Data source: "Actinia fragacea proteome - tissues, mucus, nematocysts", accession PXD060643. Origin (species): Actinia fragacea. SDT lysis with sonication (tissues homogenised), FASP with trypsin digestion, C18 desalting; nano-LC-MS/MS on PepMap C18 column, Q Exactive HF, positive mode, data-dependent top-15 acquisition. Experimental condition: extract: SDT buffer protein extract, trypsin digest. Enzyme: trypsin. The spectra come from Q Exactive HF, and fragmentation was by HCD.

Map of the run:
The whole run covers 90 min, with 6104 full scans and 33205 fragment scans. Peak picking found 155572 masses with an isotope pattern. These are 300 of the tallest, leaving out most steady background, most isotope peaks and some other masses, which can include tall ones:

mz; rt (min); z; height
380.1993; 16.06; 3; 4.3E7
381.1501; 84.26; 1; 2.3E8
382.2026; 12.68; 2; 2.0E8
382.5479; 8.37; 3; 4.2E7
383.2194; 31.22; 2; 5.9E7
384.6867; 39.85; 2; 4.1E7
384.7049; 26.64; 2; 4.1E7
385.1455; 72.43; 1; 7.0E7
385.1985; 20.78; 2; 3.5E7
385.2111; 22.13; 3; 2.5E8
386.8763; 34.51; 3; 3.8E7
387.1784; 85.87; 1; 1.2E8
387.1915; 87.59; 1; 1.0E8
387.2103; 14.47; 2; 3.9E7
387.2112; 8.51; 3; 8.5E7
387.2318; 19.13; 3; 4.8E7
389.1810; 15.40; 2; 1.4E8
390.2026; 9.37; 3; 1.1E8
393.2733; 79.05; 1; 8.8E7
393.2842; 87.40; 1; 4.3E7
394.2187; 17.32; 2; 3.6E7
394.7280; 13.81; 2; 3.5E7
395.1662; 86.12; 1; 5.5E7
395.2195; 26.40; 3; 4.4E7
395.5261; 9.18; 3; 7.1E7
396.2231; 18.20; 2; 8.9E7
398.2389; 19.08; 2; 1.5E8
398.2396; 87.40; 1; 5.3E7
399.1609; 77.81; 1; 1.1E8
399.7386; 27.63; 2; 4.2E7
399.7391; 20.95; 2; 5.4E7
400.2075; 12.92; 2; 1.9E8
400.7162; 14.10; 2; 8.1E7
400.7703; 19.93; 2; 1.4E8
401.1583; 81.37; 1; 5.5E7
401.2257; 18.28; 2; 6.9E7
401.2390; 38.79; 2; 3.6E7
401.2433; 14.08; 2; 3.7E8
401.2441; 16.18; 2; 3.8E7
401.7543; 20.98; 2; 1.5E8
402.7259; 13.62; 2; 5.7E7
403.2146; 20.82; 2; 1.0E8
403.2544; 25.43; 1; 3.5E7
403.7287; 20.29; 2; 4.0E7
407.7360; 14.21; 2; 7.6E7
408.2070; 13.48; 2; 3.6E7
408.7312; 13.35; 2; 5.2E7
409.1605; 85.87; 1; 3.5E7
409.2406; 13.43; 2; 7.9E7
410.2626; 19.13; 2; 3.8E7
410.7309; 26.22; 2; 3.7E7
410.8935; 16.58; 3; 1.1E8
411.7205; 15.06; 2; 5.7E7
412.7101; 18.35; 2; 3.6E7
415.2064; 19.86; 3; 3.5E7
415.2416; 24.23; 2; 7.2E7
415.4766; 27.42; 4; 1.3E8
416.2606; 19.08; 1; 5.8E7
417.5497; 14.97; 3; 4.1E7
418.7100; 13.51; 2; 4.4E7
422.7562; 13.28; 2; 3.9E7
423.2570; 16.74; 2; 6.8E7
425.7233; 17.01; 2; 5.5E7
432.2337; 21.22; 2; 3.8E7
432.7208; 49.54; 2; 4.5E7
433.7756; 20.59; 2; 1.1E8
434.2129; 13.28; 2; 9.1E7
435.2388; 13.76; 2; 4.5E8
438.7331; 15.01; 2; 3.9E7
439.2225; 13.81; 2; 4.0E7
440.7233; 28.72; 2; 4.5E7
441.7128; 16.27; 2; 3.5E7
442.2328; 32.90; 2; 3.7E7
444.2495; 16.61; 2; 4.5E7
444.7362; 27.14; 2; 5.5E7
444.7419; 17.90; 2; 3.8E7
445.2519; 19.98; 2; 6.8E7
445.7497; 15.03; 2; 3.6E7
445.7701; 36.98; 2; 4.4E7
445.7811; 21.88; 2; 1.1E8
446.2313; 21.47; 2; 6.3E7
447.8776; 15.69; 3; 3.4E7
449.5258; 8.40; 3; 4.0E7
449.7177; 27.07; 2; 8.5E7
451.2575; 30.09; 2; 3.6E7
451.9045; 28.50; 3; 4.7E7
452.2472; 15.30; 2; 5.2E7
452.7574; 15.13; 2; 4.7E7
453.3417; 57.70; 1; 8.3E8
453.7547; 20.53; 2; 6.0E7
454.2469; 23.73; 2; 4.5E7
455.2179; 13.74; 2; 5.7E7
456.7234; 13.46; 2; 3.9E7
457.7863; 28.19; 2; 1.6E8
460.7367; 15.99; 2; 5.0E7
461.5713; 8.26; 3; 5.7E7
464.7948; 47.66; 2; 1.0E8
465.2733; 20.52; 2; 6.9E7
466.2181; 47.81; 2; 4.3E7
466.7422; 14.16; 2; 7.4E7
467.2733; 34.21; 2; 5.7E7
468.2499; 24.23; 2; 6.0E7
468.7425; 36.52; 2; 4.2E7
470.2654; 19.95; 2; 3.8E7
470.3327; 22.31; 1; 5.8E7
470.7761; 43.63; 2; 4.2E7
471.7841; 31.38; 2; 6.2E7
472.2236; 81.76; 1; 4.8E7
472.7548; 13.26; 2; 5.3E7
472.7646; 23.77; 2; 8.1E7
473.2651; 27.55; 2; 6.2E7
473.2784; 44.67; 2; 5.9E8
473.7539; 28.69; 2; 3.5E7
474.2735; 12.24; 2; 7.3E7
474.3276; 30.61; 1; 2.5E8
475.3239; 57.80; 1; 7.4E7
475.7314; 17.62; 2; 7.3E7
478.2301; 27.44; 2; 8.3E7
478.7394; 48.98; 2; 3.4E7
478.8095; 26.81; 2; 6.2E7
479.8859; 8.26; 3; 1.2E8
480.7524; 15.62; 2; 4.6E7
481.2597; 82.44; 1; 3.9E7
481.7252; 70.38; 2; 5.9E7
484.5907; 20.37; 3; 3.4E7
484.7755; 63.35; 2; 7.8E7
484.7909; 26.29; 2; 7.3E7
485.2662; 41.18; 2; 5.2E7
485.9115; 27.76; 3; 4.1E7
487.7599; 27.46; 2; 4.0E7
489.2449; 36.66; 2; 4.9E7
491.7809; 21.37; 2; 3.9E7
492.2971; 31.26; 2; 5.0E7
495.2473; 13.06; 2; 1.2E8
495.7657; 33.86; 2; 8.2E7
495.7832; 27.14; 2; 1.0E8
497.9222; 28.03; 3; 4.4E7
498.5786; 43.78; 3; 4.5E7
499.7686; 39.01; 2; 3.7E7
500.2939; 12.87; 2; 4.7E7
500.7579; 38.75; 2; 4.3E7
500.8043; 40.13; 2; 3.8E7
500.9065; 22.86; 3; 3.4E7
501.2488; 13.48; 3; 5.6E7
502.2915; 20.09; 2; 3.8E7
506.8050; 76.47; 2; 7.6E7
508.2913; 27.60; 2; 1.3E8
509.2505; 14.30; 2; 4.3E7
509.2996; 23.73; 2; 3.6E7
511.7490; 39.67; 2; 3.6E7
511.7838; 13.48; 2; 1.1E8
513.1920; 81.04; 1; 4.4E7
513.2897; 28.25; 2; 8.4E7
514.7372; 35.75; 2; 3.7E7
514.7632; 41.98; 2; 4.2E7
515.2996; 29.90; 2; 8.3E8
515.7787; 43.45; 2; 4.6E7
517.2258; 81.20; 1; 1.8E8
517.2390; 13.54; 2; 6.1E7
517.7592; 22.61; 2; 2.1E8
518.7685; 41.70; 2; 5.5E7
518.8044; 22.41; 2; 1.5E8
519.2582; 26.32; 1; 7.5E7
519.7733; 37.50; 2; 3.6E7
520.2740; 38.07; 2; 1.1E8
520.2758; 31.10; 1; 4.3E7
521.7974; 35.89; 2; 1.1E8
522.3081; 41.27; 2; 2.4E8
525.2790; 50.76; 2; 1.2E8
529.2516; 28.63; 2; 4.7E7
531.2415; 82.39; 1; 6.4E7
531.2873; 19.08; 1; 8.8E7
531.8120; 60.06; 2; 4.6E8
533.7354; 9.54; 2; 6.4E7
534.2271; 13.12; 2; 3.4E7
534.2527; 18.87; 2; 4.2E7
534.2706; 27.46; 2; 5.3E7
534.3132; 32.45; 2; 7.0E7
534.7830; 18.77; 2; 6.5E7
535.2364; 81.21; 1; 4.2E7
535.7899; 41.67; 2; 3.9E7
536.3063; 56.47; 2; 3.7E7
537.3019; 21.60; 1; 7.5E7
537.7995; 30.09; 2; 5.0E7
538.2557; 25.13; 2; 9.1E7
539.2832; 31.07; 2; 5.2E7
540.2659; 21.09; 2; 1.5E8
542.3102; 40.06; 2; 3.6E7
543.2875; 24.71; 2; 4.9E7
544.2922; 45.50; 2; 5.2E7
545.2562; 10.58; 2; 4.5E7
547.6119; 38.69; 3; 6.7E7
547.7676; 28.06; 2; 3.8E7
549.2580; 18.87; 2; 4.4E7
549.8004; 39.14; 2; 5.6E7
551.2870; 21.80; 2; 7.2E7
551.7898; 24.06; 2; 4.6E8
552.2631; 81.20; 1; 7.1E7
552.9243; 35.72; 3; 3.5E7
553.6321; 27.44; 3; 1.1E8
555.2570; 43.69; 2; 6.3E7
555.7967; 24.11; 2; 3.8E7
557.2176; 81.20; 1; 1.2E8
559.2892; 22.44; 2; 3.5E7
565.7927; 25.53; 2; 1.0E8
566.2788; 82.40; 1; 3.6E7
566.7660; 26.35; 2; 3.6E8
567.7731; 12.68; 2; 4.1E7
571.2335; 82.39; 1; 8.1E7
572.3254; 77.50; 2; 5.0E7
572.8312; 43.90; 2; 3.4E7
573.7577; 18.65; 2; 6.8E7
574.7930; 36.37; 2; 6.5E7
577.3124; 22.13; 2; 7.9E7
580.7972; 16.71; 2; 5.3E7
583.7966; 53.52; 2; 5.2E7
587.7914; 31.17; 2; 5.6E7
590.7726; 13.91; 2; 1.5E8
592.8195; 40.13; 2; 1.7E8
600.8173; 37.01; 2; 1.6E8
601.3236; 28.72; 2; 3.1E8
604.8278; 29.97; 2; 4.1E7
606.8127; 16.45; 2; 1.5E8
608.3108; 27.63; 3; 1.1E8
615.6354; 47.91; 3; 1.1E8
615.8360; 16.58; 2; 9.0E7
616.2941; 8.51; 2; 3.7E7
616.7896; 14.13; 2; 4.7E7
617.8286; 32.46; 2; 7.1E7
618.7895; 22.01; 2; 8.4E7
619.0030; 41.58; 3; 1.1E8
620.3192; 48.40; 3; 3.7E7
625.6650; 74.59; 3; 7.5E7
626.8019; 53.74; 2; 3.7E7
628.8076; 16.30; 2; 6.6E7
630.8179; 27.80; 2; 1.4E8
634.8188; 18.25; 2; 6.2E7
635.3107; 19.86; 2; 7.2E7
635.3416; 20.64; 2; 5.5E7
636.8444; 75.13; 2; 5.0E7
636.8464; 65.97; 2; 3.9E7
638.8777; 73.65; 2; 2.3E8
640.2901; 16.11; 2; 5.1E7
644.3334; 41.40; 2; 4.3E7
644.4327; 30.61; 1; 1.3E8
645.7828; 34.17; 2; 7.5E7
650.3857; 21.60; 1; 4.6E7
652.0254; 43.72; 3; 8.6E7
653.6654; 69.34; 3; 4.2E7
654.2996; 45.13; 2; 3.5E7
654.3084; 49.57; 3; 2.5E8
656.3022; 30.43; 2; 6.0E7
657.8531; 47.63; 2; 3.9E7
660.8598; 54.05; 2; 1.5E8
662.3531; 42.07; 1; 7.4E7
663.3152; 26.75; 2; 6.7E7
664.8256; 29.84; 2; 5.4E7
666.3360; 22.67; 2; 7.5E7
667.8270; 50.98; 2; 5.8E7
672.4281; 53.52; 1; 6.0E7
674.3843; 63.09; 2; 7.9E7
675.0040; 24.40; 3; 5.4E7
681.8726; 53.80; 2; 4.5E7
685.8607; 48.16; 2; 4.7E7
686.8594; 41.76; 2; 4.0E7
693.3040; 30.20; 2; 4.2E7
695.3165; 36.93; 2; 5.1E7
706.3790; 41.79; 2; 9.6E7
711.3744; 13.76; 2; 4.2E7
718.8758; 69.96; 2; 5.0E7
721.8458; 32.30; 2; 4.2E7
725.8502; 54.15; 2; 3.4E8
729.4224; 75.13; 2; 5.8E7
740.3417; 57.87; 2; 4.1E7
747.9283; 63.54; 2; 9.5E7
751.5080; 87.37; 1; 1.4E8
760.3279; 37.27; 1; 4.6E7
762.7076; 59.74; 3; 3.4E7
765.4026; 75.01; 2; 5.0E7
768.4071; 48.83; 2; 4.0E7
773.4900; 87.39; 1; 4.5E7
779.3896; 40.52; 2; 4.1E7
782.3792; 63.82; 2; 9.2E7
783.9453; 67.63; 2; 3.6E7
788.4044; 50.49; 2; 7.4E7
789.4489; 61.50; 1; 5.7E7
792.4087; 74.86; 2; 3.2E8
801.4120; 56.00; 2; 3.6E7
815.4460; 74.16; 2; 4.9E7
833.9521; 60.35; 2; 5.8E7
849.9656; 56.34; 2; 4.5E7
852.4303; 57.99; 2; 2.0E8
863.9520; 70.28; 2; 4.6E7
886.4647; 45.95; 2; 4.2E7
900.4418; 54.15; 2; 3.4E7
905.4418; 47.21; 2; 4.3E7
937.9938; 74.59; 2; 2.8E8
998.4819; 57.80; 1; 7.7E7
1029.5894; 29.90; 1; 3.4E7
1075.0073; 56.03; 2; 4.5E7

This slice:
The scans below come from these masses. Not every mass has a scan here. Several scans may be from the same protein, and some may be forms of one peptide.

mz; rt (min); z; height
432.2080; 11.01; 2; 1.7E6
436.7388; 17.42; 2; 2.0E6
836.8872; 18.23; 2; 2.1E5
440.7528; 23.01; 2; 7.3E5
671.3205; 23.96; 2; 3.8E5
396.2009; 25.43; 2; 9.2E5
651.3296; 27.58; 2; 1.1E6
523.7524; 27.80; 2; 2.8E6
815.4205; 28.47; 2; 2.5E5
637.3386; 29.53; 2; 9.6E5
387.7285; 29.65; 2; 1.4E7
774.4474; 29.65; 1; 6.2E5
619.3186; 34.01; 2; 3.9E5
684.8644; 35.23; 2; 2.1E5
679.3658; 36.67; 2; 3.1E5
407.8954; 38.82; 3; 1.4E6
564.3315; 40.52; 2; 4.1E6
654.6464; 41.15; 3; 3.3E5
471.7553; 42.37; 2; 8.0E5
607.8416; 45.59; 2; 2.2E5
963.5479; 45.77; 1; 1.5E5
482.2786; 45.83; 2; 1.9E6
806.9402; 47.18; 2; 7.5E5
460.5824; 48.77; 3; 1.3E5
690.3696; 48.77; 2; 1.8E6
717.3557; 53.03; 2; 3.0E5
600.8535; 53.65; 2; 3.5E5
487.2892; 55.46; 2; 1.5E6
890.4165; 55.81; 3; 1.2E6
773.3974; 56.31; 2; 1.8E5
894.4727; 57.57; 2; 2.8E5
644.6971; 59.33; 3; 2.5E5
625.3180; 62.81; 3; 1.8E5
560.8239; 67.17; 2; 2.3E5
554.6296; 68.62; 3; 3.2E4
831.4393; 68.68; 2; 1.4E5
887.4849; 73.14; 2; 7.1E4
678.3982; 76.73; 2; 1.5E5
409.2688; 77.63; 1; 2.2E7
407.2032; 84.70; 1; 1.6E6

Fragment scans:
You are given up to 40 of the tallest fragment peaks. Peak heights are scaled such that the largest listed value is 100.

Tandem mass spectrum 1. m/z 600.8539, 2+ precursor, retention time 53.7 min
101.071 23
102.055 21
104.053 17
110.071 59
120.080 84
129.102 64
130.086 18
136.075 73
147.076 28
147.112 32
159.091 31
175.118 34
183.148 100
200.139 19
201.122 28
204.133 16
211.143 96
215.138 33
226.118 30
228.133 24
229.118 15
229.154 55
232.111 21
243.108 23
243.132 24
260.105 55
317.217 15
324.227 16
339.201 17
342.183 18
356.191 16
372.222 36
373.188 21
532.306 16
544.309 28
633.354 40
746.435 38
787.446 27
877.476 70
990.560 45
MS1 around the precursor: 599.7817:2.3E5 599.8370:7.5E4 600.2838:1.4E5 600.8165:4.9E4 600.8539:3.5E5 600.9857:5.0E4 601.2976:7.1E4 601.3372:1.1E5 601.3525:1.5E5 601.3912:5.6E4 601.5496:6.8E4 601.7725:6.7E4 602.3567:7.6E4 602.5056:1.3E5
Marked peaks:
147.112,y1 +K
204.133,y2 +G
317.217,y3 +L
532.306,y5 +SQ
633.354,y6 +T
746.435,y7 +I
877.476,y8 +M
990.560,y9 +L
544.309,y10^2+ +P
211.143,b2 +LP
324.227,b3 +L
129.102,y1-18
130.086,y1-17
183.148,a2
342.183,PLM internal
101.071,Imm-Q
104.053,Imm-M
Putative peptide: LPLMITSQLGK (99%)

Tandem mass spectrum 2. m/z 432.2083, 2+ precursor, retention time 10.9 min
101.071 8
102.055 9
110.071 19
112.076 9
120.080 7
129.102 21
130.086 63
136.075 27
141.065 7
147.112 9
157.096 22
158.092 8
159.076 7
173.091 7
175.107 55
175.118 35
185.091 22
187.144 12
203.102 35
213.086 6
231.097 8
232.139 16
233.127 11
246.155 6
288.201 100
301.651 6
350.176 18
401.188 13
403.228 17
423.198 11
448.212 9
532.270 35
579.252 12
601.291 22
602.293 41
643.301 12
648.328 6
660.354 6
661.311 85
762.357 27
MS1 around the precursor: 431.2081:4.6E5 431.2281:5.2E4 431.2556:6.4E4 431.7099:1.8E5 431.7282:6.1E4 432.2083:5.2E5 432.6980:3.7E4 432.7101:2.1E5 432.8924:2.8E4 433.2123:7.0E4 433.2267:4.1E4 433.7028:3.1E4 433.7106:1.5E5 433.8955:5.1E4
Marked peaks: nothing assigned
Putative peptide: none found

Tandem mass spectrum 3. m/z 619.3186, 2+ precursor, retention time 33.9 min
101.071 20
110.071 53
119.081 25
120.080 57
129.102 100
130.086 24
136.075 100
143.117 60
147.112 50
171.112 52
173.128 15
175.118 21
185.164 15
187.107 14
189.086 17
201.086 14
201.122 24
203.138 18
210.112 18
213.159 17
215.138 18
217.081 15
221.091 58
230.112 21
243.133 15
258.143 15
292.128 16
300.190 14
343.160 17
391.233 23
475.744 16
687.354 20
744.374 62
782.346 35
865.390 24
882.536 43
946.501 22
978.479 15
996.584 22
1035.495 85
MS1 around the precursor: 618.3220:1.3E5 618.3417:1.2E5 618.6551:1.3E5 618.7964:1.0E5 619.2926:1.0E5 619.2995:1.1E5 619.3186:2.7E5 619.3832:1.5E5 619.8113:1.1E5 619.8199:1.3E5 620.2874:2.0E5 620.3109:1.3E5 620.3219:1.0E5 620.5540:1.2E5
Marked peaks:
203.138,y2 +LA
946.501,y11
221.091,b2 +YG
292.128,b3 +A
865.390,b10
978.479,b11 +I
1035.495,b12 +G
110.071,Imm-H
136.075,Imm-Y
Putative peptide: YGAPPHAGGGIGLA (75%)

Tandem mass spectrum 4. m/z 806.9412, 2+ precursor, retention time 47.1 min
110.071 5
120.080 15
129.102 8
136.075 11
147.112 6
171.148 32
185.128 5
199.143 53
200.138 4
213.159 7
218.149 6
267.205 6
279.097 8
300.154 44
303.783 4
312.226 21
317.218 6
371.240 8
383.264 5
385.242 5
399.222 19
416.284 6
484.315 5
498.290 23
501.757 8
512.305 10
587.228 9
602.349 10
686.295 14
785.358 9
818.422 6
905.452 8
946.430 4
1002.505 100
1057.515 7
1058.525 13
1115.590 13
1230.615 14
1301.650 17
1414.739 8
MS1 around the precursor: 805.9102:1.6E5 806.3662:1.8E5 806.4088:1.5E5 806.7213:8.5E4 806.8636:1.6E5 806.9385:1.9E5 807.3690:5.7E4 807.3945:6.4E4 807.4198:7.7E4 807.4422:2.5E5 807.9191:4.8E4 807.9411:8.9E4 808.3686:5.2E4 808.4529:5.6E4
Marked peaks:
147.112,y1 +K
218.149,y2 +A
317.218,y3 +V
416.284,y4 +V
602.349,y6 +GE
818.422,y8 +SE
905.452,y9 +S
1002.505,y10 +P
501.757,y10^2+
1115.590,y11 +L
1230.615,y12 +D
1301.650,y13 +A
1414.739,y14 +I
199.143,b2 +VV
312.226,b3 +I
383.264,b4 +A
498.290,b5 +D
129.102,y1-18
200.138,y2-18
171.148,a2
185.128,IA internal
213.159,VI internal
300.154,IAD internal
399.222,VIAD internal
587.228,PSSEGE internal
Putative peptide: VVIADLPSSEGEVVAK (99%)

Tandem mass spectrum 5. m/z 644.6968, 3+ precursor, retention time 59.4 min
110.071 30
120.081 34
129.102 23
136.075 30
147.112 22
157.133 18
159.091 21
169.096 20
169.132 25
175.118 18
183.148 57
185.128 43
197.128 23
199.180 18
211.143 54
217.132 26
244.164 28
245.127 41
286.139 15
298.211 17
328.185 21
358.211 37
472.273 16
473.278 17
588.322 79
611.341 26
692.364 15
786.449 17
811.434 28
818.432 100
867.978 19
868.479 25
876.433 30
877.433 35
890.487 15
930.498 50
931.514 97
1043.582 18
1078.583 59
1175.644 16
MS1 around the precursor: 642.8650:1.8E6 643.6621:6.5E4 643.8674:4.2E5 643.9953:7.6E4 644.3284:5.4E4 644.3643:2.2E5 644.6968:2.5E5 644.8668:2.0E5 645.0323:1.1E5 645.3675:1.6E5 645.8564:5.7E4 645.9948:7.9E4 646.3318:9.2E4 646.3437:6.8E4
Marked peaks:
147.112,y1 +K
786.449,y7
930.498,y9 +GS
1043.582,y10 +I
811.434,y15^2+
867.978,y16^2+ +L
611.341,y17^3+ +P
197.128,b2 +VP
129.102,y1-18
169.132,a2
110.071,Imm-H
159.091,Imm-W
868.479,y16^2+ 13C
Putative peptide: VPLVNEVHIGSPVIGSWK picked at isotope +1 (90%)

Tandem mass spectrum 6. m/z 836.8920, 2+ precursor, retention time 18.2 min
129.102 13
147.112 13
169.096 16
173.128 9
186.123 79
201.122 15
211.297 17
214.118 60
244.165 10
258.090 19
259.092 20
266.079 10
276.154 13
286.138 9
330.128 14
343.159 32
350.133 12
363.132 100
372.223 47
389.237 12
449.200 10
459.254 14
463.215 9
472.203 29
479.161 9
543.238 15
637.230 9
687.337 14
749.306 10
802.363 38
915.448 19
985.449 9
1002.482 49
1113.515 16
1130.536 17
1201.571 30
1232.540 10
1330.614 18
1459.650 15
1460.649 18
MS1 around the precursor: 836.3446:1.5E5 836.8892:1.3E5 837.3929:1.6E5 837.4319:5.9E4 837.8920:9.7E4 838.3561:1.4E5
Marked peaks:
147.112,y1 +K
372.223,y3 +PQ
459.254,y4 +S
687.337,y6 +NN
802.363,y7 +D
915.448,y8 +I
1002.482,y9 +S
1130.536,y10 +Q
1201.571,y11 +A
1330.614,y12 +E
1459.650,y13 +E
214.118,b2 +NV
343.159,b3 +E
472.203,b4 +E
543.238,b5 +A
129.102,y1-18
985.449,y9-17
1113.515,y10-17
186.123,a2
173.128,SI-28 internal
201.122,SI internal
259.092,EE internal
330.128,EEA internal
1460.649,y13 13C
Putative peptide: NVEEAQSIDNNSPQK (99%)

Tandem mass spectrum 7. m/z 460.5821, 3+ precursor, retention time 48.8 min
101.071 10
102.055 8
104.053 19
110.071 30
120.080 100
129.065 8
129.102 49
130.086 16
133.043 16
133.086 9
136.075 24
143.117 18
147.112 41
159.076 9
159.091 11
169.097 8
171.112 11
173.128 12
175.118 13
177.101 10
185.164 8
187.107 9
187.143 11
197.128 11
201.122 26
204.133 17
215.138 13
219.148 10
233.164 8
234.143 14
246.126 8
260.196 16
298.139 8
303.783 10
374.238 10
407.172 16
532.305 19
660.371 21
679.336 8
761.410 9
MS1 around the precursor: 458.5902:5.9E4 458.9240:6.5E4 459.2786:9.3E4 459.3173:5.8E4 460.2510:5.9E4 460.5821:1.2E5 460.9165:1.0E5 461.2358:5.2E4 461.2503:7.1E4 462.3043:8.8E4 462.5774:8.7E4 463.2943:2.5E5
Marked peaks:
147.112,y1 +K
204.133,y2 +G
374.238,y4 +GL
532.305,y6 +AS
761.410,y9 +TGA
407.172,b3 +FVC(cam)
129.102,y1-18
130.086,y1-17
187.107,y2-17
219.148,a2
120.080,Imm-F
133.043,Imm-C(cam)
Putative peptide: FVC(cam)LVTGAASGLGK (99%)

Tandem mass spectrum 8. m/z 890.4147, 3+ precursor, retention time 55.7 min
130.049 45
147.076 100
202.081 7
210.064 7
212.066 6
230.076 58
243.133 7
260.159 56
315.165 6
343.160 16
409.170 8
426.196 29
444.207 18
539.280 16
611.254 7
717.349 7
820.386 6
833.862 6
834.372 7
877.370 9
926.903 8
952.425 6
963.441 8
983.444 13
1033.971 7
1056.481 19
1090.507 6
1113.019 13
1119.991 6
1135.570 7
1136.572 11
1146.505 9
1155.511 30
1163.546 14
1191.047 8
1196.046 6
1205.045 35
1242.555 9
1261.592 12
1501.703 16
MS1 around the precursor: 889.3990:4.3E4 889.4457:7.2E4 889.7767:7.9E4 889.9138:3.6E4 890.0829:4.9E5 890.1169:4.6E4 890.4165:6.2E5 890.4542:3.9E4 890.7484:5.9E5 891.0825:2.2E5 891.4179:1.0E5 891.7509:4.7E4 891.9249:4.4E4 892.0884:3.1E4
Marked peaks: nothing assigned
Putative peptide: not identified

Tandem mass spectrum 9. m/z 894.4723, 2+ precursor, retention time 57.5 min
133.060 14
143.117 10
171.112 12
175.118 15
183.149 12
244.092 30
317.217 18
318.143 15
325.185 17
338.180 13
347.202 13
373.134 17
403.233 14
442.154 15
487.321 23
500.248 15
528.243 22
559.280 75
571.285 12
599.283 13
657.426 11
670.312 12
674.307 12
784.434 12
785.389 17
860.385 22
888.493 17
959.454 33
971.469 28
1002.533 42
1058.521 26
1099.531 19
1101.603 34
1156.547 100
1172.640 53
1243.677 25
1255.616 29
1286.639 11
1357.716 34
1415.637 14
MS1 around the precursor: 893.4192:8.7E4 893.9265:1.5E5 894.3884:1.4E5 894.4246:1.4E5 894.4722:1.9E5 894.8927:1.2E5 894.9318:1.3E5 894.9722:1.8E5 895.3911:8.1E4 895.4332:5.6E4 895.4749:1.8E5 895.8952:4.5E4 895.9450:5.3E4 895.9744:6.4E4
Marked peaks:
317.217,y3 +AVK
487.321,y5 +GI
657.426,y7 +GI
888.493,y9 +C(cam)A
1002.533,y10 +N
1101.603,y11 +V
1172.640,y12 +A
1243.677,y13 +A
1357.716,y14 +N
784.434,y16^2+ +PL
318.143,b3 +YGP
528.243,b5-17
599.283,b6-17
670.312,b7-17
325.185,PLN internal
Putative peptide: YGPLNAAVNC(cam)AGIGIAVK (99%)

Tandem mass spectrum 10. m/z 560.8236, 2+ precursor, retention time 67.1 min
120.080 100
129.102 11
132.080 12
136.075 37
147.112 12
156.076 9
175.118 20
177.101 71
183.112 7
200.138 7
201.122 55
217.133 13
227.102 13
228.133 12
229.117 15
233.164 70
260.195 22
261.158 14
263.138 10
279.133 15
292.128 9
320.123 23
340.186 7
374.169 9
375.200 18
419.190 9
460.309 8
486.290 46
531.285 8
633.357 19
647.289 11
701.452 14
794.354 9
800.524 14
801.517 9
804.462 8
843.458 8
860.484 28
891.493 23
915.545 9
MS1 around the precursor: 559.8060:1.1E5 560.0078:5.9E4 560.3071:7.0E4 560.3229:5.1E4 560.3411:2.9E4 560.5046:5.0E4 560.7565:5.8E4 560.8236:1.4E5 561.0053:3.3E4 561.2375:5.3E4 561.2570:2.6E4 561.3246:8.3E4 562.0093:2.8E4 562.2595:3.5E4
Marked peaks:
147.112,y1 +K
260.195,y2 +I
486.290,y4 +PE
633.357,y5 +F
860.484,y7 +NL
261.158,b2 +FI
375.200,b3 +N
129.102,y1-18
843.458,y7-17
233.164,a2
200.138,IN-28 internal
227.102,PE internal
228.133,IN internal
340.186,PEI internal
374.169,FPE internal
120.080,Imm-F
Putative peptide: FINLFPEIK (99%)

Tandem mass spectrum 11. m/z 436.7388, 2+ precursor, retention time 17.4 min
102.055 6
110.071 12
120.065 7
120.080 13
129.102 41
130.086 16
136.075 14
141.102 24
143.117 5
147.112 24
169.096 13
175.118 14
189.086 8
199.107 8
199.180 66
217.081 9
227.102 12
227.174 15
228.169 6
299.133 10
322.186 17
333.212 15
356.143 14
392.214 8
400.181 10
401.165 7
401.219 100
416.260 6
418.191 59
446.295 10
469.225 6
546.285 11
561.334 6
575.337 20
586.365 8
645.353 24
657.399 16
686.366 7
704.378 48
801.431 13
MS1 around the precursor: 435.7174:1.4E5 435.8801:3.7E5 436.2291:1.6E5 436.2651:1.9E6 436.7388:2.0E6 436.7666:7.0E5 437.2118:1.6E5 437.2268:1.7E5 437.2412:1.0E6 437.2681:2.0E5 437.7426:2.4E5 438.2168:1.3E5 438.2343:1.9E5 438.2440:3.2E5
Marked peaks:
147.112,y1 +K
333.212,y3 +SV
446.295,y4 +I
575.337,y5 +E
704.378,y6 +E
801.431,y7 +P
401.219,y7^2+
169.096,b2 +AP
129.102,y1-18
130.086,y1-17
228.169,y2-18
686.366,y6-18
392.214,y7-18^2+
141.102,a2
199.107,PE-28 internal
227.102,PE internal
356.143,PEE internal
469.225,PEEI internal
102.055,Imm-E
Putative peptide: APEEISVK (99%)

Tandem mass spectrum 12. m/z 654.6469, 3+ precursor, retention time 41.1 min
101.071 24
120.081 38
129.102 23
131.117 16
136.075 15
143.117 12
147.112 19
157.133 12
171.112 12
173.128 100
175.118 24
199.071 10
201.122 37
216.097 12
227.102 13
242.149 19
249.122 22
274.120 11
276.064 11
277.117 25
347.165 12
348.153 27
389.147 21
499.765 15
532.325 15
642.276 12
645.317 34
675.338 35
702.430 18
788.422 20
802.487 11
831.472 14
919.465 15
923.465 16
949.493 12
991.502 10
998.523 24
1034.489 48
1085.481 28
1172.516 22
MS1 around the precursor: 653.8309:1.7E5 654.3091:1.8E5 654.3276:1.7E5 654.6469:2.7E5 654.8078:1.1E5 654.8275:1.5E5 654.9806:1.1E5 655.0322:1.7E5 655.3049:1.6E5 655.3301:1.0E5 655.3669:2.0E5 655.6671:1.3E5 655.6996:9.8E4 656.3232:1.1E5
Marked peaks:
147.112,y1 +K
1085.481,y9
1172.516,y10 +S
201.122,b2 +TV
129.102,y1-18
642.276,y11-17^2+
173.128,a2
348.153,FEA internal
101.071,Imm-Q
120.081,Imm-F
Putative peptide: TVFEALQSPAC(cam)HENMVK picked at isotope +1 (80%)

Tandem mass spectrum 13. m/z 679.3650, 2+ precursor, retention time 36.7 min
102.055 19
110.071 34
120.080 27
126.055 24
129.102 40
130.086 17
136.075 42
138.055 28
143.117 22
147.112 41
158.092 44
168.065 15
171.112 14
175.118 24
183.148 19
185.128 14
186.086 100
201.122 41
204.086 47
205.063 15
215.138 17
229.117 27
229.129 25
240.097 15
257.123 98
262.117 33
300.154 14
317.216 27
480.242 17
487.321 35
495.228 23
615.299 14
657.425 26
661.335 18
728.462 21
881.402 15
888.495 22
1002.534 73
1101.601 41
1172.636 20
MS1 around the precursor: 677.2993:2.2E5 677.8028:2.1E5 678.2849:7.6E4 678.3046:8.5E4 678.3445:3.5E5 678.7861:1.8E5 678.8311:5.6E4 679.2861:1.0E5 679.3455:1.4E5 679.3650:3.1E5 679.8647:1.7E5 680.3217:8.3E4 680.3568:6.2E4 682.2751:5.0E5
Compared with scan 9, this peptide measures about 430.21 Da lighter. Recurring here: that scan's y3, y5, y7, y9, y10, y11 and y12.
Marked peaks:
147.112,y1 +K
317.216,y3 +AV
487.321,y5 +GI
657.425,y7 +GI
728.462,y8 +A
888.495,y9 +C(cam)
1002.534,y10 +N
1101.601,y11 +V
1172.636,y12 +A
186.086,b2 +NA
257.123,b3 +A
129.102,y1-18
130.086,y1-17
240.097,b3-17
158.092,a2
229.129,a3
143.117,AV-28 internal
171.112,AV internal
185.128,IA internal
Putative peptide: NAAVNC(cam)AGIGIAVK (99%)

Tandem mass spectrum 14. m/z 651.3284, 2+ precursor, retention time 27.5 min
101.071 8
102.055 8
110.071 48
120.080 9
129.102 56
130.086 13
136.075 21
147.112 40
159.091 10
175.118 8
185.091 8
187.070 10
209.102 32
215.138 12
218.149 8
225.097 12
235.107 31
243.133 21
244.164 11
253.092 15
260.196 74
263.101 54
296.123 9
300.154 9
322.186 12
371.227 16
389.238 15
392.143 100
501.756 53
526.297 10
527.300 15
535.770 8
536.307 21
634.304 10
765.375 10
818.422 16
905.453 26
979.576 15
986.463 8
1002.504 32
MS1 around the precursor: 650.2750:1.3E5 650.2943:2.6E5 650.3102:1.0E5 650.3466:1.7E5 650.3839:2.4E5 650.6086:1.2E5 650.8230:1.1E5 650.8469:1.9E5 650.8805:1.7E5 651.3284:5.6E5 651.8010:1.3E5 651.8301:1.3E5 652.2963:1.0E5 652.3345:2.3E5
Relative to scan 4, this peptide measures about 311.23 Da lighter. Recurring here: scan 4's y1, y2, y8, y9, y10 and y10^2+. Moved by the same mass: scan 4's b5 to 187.070 (b2 here).
Marked peaks:
147.112,y1 +K
218.149,y2 +A
818.422,y8
905.453,y9 +S
1002.504,y10 +P
501.756,y10^2+
187.070,b2 +AD
300.154,b3 +L
129.102,y1-18
130.086,y1-17
102.055,Imm-E
Putative peptide: ADLPSSEGEVVAK (99%)

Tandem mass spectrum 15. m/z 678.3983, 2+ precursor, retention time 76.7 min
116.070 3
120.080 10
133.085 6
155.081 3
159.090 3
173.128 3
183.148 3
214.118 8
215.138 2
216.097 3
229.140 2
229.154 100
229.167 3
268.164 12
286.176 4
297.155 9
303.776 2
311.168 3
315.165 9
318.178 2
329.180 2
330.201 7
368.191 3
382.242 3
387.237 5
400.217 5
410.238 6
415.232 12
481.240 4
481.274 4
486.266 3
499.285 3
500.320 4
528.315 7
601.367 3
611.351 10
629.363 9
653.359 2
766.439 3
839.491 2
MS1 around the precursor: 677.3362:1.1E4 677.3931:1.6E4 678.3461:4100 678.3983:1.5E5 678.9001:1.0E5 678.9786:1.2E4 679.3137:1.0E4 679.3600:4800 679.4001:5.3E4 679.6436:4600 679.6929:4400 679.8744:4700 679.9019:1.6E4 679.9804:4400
Marked peaks:
229.154,y2 +PL
330.201,y3 +T
214.118,b2 +VN
315.165,b3 +T
499.285,b5 +IA
653.359,b7 +PG
766.439,b8 +L
839.491,y8-18
297.155,b3-18
410.238,b4-18
481.274,b5-18
155.081,PG internal
215.138,TI internal
216.097,NT internal
268.164,PGL internal
286.176,TIA internal
311.168,NTI-18 internal
318.178,GLF internal
329.180,NTI internal
400.217,NTIA internal
415.232,PGLF internal
528.315,PGLFL internal
629.363,PGLFLT internal
120.080,Imm-F
Putative peptide: VNTIAPGLFLTPL (99%)

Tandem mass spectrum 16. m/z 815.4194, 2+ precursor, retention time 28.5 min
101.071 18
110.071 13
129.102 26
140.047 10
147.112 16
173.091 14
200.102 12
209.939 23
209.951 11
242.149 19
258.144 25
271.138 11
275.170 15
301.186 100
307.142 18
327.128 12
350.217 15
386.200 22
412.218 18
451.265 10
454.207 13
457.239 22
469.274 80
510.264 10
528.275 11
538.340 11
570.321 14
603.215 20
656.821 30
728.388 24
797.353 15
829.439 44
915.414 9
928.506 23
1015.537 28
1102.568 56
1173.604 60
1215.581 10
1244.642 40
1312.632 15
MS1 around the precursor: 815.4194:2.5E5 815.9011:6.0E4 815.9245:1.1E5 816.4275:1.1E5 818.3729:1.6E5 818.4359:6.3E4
Marked peaks:
147.112,y1 +K
301.186,y3 +PG
469.274,y5 +PA
570.321,y6 +T
728.388,y8 +GT
829.439,y9 +T
928.506,y10 +V
1015.537,y11 +S
1102.568,y12 +S
1173.604,y13 +A
1244.642,y14 +A
258.144,b3 +SGL
386.200,b4 +Q
457.239,b5 +A
528.275,b6 +A
129.102,y1-18
510.264,b6-18
1312.632,b15-17
200.102,QA internal
242.149,LQ internal
271.138,QAA internal
101.071,Imm-Q
Putative peptide: SGLQAASSVTGTTPAPGK (90%)

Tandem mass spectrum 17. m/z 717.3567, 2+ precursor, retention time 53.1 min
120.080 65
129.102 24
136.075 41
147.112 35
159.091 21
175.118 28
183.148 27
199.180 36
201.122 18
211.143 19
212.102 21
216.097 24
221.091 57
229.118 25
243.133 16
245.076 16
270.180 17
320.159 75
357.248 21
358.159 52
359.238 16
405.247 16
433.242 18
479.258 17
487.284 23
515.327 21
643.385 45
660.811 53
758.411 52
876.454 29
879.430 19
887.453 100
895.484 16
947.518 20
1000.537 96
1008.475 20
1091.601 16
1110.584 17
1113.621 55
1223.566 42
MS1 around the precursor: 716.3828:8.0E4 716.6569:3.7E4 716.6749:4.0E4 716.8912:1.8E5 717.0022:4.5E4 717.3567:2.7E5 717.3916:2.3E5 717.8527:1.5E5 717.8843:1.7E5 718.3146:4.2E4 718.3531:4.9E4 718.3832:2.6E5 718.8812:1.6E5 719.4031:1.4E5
Marked peaks:
147.112,y1 +K
479.258,y4 +NFA
879.430,y7 +DWV
1008.475,y8 +E
1223.566,y10 +SQ
660.811,y11^2+ +P
211.143,b2 +IP
129.102,y1-18
201.122,y2-17
183.148,a2
270.180,a3
120.080,Imm-F
159.091,Imm-W
Putative peptide: IPSQEDWVNFAK (99%)

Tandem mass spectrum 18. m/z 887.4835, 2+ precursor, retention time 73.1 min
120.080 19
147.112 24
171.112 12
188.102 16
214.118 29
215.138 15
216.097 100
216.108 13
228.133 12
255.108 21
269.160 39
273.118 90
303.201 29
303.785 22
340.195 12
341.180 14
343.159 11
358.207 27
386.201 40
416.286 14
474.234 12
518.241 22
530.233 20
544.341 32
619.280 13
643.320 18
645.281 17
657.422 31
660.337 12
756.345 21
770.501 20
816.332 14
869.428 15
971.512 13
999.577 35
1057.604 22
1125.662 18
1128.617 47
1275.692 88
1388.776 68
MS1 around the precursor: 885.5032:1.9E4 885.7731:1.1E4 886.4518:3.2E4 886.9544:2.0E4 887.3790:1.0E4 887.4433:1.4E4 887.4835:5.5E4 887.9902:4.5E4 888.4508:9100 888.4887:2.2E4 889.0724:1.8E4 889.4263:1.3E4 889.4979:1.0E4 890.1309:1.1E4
Marked peaks:
147.112,y1 +K
303.201,y3 +GV
416.286,y4 +I
544.341,y5 +Q
657.422,y6 +I
770.501,y7 +I
999.577,y9 +ND
1128.617,y10 +E
1275.692,y11 +F
1388.776,y12 +L
216.097,b2 +NT
273.118,b3 +G
386.201,b4 +I
255.108,b3-18
188.102,a2
358.207,a4
171.112,GI internal
343.159,NDI internal
120.080,Imm-F
Putative peptide: NTGILFENDIIQIGVK (90%)

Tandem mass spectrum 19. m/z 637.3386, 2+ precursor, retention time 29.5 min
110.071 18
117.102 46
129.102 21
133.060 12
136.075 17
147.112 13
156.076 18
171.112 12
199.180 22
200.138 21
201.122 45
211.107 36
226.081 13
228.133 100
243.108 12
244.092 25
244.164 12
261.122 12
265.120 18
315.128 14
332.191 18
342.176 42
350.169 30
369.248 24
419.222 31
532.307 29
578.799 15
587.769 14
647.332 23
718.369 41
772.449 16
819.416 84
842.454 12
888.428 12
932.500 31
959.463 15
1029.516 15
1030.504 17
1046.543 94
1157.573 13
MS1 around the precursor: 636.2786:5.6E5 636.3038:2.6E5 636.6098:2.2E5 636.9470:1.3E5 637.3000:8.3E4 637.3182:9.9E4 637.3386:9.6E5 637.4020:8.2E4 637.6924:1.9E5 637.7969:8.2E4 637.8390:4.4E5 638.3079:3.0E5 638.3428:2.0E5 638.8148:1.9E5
Marked peaks:
147.112,y1 +K
332.191,y3 +GQ
419.222,y4 +S
532.307,y5 +L
647.332,y6 +D
718.369,y7 +A
819.416,y8 +T
932.500,y9 +L
1046.543,y10 +N
228.133,b2 +VQ
342.176,b3 +N
129.102,y1-18
1029.516,y10-17
1157.573,y11-17
578.799,y11-18^2+
211.107,b2-17
200.138,a2
201.122,LS internal
243.108,QN internal
Putative peptide: VQNLTADLSGQK (99%)

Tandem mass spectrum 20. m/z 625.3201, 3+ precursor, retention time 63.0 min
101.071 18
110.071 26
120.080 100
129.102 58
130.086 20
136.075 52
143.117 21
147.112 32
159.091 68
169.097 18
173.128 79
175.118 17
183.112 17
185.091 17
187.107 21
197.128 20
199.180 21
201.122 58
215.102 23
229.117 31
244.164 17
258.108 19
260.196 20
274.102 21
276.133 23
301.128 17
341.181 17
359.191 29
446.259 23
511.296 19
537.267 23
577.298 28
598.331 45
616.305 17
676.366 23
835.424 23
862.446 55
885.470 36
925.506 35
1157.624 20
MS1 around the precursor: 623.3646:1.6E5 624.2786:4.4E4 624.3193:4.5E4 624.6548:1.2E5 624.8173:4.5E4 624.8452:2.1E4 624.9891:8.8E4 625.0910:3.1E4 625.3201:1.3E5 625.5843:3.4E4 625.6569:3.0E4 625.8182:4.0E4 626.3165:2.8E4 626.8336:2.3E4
Marked peaks:
147.112,y1 +K
598.331,y6
885.470,y9 +SSL
215.102,b2 +VD
129.102,y1-18
130.086,y1-17
187.107,a2
110.071,Imm-H
Putative peptide: VDLDC(cam)LSALSSLGASVHK picked at isotope +2 (60%)

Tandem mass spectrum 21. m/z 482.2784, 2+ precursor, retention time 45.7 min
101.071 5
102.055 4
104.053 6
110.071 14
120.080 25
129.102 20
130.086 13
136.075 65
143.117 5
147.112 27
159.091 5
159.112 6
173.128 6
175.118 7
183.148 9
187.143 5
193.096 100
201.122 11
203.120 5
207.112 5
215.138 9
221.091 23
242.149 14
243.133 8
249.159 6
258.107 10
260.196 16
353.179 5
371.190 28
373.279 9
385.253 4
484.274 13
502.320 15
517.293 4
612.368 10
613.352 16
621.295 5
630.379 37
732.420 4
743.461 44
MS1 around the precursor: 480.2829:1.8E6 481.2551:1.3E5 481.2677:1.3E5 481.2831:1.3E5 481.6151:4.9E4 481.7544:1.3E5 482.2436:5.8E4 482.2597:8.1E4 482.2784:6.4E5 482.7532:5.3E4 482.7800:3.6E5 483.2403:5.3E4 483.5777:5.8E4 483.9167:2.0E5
Marked peaks:
147.112,y1 +K
260.196,y2 +L
373.279,y3 +I
502.320,y4 +E
630.379,y5 +Q
743.461,y6 +I
221.091,b2 +GY
129.102,y1-18
130.086,y1-17
612.368,y5-18
613.352,y5-17
193.096,a2
215.138,EI-28 internal
242.149,IQ internal
243.133,EI internal
258.107,QE internal
353.179,IQE-18 internal
371.190,IQE internal
484.274,IQEI internal
101.071,Imm-Q
102.055,Imm-E
136.075,Imm-Y
Putative peptide: GYIQEILK (99%)

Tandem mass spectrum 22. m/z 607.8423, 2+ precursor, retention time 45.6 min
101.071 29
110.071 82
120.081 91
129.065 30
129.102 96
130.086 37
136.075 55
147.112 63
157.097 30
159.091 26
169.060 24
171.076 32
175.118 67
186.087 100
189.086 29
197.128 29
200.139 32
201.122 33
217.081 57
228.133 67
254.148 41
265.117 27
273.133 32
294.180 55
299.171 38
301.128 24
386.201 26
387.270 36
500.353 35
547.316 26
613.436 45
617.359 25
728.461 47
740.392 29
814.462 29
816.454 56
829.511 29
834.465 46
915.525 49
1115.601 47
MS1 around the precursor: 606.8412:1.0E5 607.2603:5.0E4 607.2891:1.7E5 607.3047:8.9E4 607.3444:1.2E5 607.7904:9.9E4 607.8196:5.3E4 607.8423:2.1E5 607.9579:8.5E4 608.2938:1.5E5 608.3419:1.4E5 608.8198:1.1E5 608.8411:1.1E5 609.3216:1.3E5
Marked peaks:
175.118,y1 +R
387.270,y3 +VI
500.353,y4 +I
613.436,y5 +L
728.461,y6 +D
829.511,y7 +T
1115.601,y10 +GDN
157.097,b2 +VG
129.102,a2
Putative peptide: VGDNTDLIVIR (99%)

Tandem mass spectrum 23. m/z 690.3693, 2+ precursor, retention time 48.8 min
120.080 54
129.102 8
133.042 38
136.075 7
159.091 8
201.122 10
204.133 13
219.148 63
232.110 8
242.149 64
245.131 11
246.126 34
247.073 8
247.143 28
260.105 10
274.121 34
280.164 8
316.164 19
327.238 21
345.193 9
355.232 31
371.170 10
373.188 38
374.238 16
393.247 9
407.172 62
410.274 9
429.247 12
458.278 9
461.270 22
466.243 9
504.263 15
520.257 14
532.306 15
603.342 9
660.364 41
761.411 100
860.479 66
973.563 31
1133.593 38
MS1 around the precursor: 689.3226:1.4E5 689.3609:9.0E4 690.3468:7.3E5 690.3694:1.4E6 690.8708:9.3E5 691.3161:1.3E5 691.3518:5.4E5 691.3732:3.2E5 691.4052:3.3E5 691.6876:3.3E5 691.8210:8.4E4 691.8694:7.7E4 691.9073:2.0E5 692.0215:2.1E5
The same neutral mass as scan 7, in a different charge state and at about the same time. Recurring here: that scan's b3, y2, y4, y6 and y9.
Marked peaks:
204.133,y2 +GK
374.238,y4 +GL
461.270,y5 +S
532.306,y6 +A
603.342,y7 +A
660.364,y8 +G
761.411,y9 +T
860.479,y10 +V
973.563,y11 +L
1133.593,y12 +C(cam)
247.143,b2 +FV
407.172,b3 +C(cam)
520.257,b4 +L
129.102,y1-18
219.148,a2
201.122,VT internal
232.110,VC(cam)-28 internal
246.126,C(cam)L-28 internal
260.105,VC(cam) internal
274.121,C(cam)L internal
373.188,VC(cam)L internal
120.080,Imm-F
133.042,Imm-C(cam)
Putative peptide: FVC(cam)LVTGAASGLGK (99%)

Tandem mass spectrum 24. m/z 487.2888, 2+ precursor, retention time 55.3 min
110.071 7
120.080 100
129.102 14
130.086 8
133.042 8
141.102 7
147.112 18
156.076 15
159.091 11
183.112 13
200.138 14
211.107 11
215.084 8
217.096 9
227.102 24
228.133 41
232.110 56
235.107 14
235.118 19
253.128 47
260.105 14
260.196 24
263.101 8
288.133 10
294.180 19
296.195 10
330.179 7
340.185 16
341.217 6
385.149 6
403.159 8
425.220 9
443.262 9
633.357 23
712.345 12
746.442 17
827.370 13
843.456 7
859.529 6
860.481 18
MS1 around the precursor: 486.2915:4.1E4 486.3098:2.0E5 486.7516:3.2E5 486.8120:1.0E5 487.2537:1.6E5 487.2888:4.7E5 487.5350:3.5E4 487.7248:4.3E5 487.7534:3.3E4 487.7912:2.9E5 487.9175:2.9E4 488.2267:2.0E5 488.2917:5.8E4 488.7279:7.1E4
Against scan 10, this peptide measures about 147.07 Da lighter. Shared peaks include scan 10's y1, y2, y5 and y7. Shifted by that mass: that scan's b3 to 228.133 (b2 here).
Marked peaks:
147.112,y1 +K
260.196,y2 +I
633.357,y5 +FPE
746.442,y6 +L
860.481,y7 +N
228.133,b2 +IN
341.217,b3 +L
129.102,y1-18
130.086,y1-17
843.456,y7-17
211.107,b2-17
200.138,a2
227.102,PE internal
340.185,PEI internal
120.080,Imm-F
Putative peptide: INLFPEIK (99%)

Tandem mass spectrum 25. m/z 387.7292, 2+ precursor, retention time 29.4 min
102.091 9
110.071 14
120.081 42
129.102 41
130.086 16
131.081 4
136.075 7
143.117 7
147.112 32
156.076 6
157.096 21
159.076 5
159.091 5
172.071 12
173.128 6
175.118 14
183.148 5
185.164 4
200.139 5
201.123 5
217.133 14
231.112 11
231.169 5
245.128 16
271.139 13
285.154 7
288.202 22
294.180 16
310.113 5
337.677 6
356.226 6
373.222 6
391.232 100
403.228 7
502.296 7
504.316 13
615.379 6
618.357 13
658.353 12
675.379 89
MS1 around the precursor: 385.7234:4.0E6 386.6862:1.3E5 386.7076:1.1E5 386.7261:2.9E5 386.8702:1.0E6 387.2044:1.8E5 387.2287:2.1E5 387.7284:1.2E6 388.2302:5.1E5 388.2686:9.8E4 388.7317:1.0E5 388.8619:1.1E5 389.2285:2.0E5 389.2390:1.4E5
Marked peaks:
147.112,y1 +K
294.180,y2 +F
391.232,y3 +P
504.316,y4 +L
618.357,y5 +N
675.379,y6 +G
157.096,b2 +VG
271.139,b3 +N
130.086,y1-17
373.222,y3-18
658.353,y6-17
129.102,a2
172.071,GN internal
217.133,PF-28 internal
245.128,PF internal
285.154,GNL internal
120.081,Imm-F
Putative peptide: VGNLPFK (99%)

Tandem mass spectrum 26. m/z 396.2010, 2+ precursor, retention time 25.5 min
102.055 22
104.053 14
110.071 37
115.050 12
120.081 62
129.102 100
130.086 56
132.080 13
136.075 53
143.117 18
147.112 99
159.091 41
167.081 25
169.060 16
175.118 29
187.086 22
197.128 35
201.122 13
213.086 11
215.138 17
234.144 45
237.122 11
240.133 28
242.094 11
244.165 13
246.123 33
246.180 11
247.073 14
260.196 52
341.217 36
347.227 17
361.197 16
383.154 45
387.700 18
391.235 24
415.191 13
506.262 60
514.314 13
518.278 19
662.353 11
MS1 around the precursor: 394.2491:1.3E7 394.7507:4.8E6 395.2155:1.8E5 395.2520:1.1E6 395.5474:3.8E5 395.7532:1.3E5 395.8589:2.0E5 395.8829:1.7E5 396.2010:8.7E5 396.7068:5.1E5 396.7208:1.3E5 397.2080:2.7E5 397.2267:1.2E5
Marked peaks:
147.112,y1 +K
260.196,y2 +L
391.235,y3 +M
506.262,y4 +D
662.353,y6 +GV
129.102,y1-18
130.086,y1-17
169.060,b2-18
383.154,b4-18
102.055,a1
104.053,Imm-M
Putative peptide: EGVDMLK (99%)

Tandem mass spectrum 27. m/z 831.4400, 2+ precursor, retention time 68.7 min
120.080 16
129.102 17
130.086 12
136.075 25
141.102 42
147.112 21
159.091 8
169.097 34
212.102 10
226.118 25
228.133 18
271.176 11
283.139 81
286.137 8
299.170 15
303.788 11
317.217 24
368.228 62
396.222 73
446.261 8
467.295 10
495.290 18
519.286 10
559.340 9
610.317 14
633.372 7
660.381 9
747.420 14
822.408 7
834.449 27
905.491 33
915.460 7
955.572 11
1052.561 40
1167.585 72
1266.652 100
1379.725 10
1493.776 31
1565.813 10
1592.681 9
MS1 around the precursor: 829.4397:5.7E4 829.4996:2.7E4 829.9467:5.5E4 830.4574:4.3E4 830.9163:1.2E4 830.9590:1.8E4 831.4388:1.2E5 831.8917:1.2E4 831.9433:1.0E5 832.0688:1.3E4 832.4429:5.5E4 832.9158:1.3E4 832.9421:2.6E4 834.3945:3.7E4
Marked peaks:
147.112,y1 +K
317.217,y3 +GI
446.261,y4 +E
559.340,y5 +L
747.420,y7 +ST
834.449,y8 +S
905.491,y9 +A
1052.561,y10 +F
1167.585,y11 +D
1266.652,y12 +V
1379.725,y13 +I
1493.776,y15 +GG
169.097,b2 +PA
226.118,b3 +G
283.139,b4 +G
396.222,b5 +I
495.290,b6 +V
610.317,b7 +D
915.460,b10 +FAS
129.102,y1-18
130.086,y1-17
141.102,a2
368.228,a5
467.295,a6
228.133,GGI internal
299.170,AGGI internal
120.080,Imm-F
Putative peptide: PAGGIVDFASSTLEGIK (99%)

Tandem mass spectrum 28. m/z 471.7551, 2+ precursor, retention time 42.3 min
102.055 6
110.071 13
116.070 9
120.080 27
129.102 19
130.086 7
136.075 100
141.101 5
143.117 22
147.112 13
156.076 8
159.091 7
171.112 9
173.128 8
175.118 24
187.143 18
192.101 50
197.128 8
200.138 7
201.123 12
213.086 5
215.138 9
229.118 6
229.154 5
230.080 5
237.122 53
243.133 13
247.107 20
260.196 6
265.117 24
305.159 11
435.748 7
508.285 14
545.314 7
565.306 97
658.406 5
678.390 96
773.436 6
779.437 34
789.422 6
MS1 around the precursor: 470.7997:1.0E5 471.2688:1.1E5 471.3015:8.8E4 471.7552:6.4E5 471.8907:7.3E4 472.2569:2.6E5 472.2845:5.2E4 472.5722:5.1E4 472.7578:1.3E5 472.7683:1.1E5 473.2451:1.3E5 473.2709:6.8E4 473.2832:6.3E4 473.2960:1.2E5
Marked peaks:
175.118,y1 +R
508.285,y4 +SVF
565.306,y5 +G
678.390,y6 +I
779.437,y7 +T
265.117,b2 +YT
305.159,y2-17
247.107,b2-18
237.122,a2
143.117,IG-28 internal
171.112,IG internal
187.143,TI-28 internal
197.128,TI-18 internal
215.138,TI internal
120.080,Imm-F
136.075,Imm-Y
Putative peptide: YTIGSVFR (99%)

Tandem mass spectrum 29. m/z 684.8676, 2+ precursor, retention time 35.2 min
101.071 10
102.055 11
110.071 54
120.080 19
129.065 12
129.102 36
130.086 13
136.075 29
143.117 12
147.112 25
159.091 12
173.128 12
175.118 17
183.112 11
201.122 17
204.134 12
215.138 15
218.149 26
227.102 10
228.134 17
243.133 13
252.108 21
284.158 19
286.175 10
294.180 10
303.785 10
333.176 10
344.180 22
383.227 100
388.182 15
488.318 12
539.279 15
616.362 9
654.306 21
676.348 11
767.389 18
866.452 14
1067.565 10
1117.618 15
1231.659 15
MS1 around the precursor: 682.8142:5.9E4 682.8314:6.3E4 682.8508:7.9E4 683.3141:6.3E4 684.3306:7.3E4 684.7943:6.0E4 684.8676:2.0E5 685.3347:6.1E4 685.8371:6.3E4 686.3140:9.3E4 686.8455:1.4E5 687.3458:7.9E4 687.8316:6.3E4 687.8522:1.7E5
Marked peaks:
147.112,y1 +K
218.149,y2 +A
333.176,y3 +D
616.362,y6 +LAV
654.306,b7
866.452,b9 +VL
129.102,y1-18
130.086,y1-17
201.122,y2-17
676.348,parent-17^2+
110.071,Imm-H
Putative peptide: GMLSAGHVLAVDAK (99%)

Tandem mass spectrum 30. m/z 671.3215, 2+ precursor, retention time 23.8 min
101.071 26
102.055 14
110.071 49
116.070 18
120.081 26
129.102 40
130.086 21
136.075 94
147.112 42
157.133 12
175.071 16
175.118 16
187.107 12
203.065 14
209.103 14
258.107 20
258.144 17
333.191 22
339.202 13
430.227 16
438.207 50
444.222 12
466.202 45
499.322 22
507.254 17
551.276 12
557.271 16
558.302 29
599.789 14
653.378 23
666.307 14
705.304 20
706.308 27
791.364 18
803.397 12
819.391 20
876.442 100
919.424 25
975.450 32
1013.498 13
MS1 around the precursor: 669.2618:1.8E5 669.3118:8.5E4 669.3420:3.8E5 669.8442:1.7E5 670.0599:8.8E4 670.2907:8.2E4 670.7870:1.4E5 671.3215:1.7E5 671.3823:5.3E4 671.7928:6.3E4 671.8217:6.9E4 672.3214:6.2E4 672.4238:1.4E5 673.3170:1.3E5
Marked peaks:
147.112,y1 +K
551.276,y4 +QFE
666.307,y5 +D
876.442,y7 +PL
1013.498,y8 +H
507.254,y8^2+
258.107,b3 +AGE
466.202,b5 +AH
791.364,b8 +PLD
919.424,b9 +Q
129.102,y1-18
130.086,y1-17
258.144,y2-18
101.071,a2
438.207,a5
209.103,AH internal
102.055,Imm-E
110.071,Imm-H
120.081,Imm-F
Putative peptide: AGEAHPLDQFEK (99%)

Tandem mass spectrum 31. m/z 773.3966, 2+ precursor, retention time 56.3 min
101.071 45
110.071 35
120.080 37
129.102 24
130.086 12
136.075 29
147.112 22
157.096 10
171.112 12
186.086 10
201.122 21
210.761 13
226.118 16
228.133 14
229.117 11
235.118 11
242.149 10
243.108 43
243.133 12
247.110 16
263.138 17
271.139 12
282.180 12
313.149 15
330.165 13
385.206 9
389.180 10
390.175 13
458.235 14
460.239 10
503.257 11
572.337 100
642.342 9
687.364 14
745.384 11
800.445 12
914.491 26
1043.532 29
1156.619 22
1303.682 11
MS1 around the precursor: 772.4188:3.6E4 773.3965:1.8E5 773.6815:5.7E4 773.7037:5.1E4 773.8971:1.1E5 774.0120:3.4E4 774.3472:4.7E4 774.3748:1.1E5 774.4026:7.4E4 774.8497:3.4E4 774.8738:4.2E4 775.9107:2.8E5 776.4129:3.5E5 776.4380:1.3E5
Marked peaks:
147.112,y1 +K
572.337,y5
687.364,y6 +D
800.445,y7 +L
914.491,y8 +N
1043.532,y9 +E
1156.619,y10 +L
1303.682,y11 +F
243.108,b3 +GGQ
390.175,b4 +F
503.257,b5 +L
129.102,y1-18
130.086,y1-17
186.086,GQ internal
201.122,LD-28 internal
228.133,NL internal
229.117,LD internal
242.149,QL internal
243.133,LE internal
313.149,PSQ internal
101.071,Imm-Q
120.080,Imm-F
Putative peptide: GGQFLENLDPSQLK (99%)

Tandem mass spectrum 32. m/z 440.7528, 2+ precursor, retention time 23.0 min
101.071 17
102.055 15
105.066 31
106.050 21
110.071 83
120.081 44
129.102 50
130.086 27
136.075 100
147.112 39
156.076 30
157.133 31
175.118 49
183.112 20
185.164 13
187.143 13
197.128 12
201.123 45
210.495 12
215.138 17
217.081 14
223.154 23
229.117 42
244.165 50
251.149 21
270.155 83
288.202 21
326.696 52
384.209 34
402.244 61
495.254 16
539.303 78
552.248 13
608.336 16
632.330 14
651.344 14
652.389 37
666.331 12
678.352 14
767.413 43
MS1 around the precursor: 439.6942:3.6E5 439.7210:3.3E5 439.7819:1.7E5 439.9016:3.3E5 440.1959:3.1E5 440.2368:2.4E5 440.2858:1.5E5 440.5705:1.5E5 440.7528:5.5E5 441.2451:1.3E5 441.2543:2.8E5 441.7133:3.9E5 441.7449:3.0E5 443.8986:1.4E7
Marked peaks:
175.118,y1 +R
288.202,y2 +I
402.244,y3 +N
539.303,y4 +H
270.155,y4^2+
652.389,y5 +L
326.696,y5^2+
767.413,y6 +D
384.209,y6^2+
229.117,b2 +LD
201.123,a2
223.154,LH-28 internal
251.149,LH internal
110.071,Imm-H
Putative peptide: LDLHNIR (99%)

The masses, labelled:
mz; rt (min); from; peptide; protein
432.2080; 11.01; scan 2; unlabelled; -
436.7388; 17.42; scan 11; APEEISVK; LOW QUALITY PROTEIN: heat shock protein Hsp-16.2-like (A0A6P8HQ65)
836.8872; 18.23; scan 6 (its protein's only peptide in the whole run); NVEEAQSIDNNSPQK; Glycylpeptide N-tetradecanoyltransferase (A0A6P8I0A3) (rests on one peptide)
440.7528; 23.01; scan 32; LDLHNIR; Aspartate--tRNA ligase, cytoplasmic (A0A6P8IAA1)
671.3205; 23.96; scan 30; AGEAHPLDQFEK; 3-hydroxyacyl-CoA dehydrogenase type-2 (A0A6P8ISE0)
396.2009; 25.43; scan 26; EGVDMLK; Aspartate--tRNA ligase, cytoplasmic (A0A6P8IAA1)
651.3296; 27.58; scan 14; ADLPSSEGEVVAK; 3-hydroxyacyl-CoA dehydrogenase type-2 (A0A6P8ISE0)
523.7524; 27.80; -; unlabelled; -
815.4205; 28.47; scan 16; SGLQAASSVTGTTPAPGK; Androglobin-like isoform X5 (A0A6P8IUT0)
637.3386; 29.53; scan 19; VQNLTADLSGQK; Aspartate--tRNA ligase, cytoplasmic (A0A6P8IAA1)
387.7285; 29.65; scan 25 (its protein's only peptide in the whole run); VGNLPFK; Glycine-rich RNA-binding protein 10-like (A0A6P8I6E6) (rests on one peptide)
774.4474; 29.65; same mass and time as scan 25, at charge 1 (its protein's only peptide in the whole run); VGNLPFK; Glycine-rich RNA-binding protein 10-like (A0A6P8I6E6) (rests on one peptide)
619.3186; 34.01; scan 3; YGAPPHAGGGIGLA (uncertain); Aspartate--tRNA ligase, cytoplasmic (A0A6P8IAA1), if the peptide is right
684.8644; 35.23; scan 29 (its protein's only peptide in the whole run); GMLSAGHVLAVDAK; non-specific protein-tyrosine kinase (A0A6P8HEN7) (rests on one peptide)
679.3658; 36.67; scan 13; NAAVNC(cam)AGIGIAVK; 3-hydroxyacyl-CoA dehydrogenase type-2 (A0A6P8ISE0)
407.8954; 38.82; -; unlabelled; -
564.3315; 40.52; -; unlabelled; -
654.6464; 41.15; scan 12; TVFEALQSPAC(cam)HENMVK picked at isotope +1 (uncertain); AP-2 complex subunit alpha (A0A6P8IMR0), if the peptide is right
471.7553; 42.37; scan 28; YTIGSVFR; Aspartate--tRNA ligase, cytoplasmic (A0A6P8IAA1)
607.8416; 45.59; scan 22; VGDNTDLIVIR; Adenylosuccinate lyase (A0A6P8IJY9)
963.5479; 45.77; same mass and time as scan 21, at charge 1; GYIQEILK; AP-2 complex subunit alpha (A0A6P8IMR0)
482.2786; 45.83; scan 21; GYIQEILK; AP-2 complex subunit alpha (A0A6P8IMR0)
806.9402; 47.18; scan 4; VVIADLPSSEGEVVAK; 3-hydroxyacyl-CoA dehydrogenase type-2 (A0A6P8ISE0)
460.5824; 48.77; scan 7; FVC(cam)LVTGAASGLGK; 3-hydroxyacyl-CoA dehydrogenase type-2 (A0A6P8ISE0)
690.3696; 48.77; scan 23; FVC(cam)LVTGAASGLGK; 3-hydroxyacyl-CoA dehydrogenase type-2 (A0A6P8ISE0)
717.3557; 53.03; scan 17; IPSQEDWVNFAK; Vacuolar protein sorting-associated protein 13A-like (A0A6P8HSY8)
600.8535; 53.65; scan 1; LPLMITSQLGK; Vacuolar protein sorting-associated protein 13A-like (A0A6P8HSY8)
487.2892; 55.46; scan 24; INLFPEIK; AP-2 complex subunit alpha (A0A6P8IMR0)
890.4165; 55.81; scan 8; unlabelled; -
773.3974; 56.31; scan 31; GGQFLENLDPSQLK; Vacuolar protein sorting-associated protein 13A-like (A0A6P8HSY8)
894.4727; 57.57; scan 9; YGPLNAAVNC(cam)AGIGIAVK; 3-hydroxyacyl-CoA dehydrogenase type-2 (A0A6P8ISE0)
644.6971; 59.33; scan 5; VPLVNEVHIGSPVIGSWK picked at isotope +1; Vacuolar protein sorting-associated protein 13A-like (A0A6P8HSY8)
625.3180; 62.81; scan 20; VDLDC(cam)LSALSSLGASVHK picked at isotope +2 (uncertain); Adenylosuccinate lyase (A0A6P8IJY9), if the peptide is right
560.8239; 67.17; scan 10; FINLFPEIK; AP-2 complex subunit alpha (A0A6P8IMR0)
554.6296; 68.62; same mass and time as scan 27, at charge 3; PAGGIVDFASSTLEGIK; Vacuolar protein sorting-associated protein 13A-like (A0A6P8HSY8)
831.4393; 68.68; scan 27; PAGGIVDFASSTLEGIK; Vacuolar protein sorting-associated protein 13A-like (A0A6P8HSY8)
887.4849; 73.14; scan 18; NTGILFENDIIQIGVK; AP-2 complex subunit alpha (A0A6P8IMR0)
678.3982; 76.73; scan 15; VNTIAPGLFLTPL; 3-hydroxyacyl-CoA dehydrogenase type-2 (A0A6P8ISE0)
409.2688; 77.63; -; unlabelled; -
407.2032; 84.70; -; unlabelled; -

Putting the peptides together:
- Scans 1, 5, 17, 27 and 31: 5 peptides of Vacuolar protein sorting-associated protein 13A-like (LOC116294988, A0A6P8HSY8, Actinia tenebrosa). These scans cover residues 15-28, 232-243, 561-571, 1930-1947 and 3457-3473 of its 3641 residues.
- Scans 4, 7, 9, 13, 14, 15, 23 and 30: 7 peptides of 3-hydroxyacyl-CoA dehydrogenase type-2 (LOC116304314, A0A6P8ISE0, Actinia tenebrosa). These scans cover residues 7-20, 33-48, 78-95, 100-111 and 188-200 of its 256 residues.
- Scans 10, 18, 21 and 24: 4 peptides of AP-2 complex subunit alpha (LOC116302853, A0A6P8IMR0, Actinia tenebrosa). These scans cover residues 547-563 and 715-730 of its 941 residues. Scan 12 may belong here too.
- Scans 19, 26, 28 and 32: 4 peptides of Aspartate--tRNA ligase, cytoplasmic (LOC116299569, A0A6P8IAA1, Actinia tenebrosa). These scans cover residues 126-137, 340-347, 424-430 and 555-561 of its 575 residues. Scan 3 may belong here too.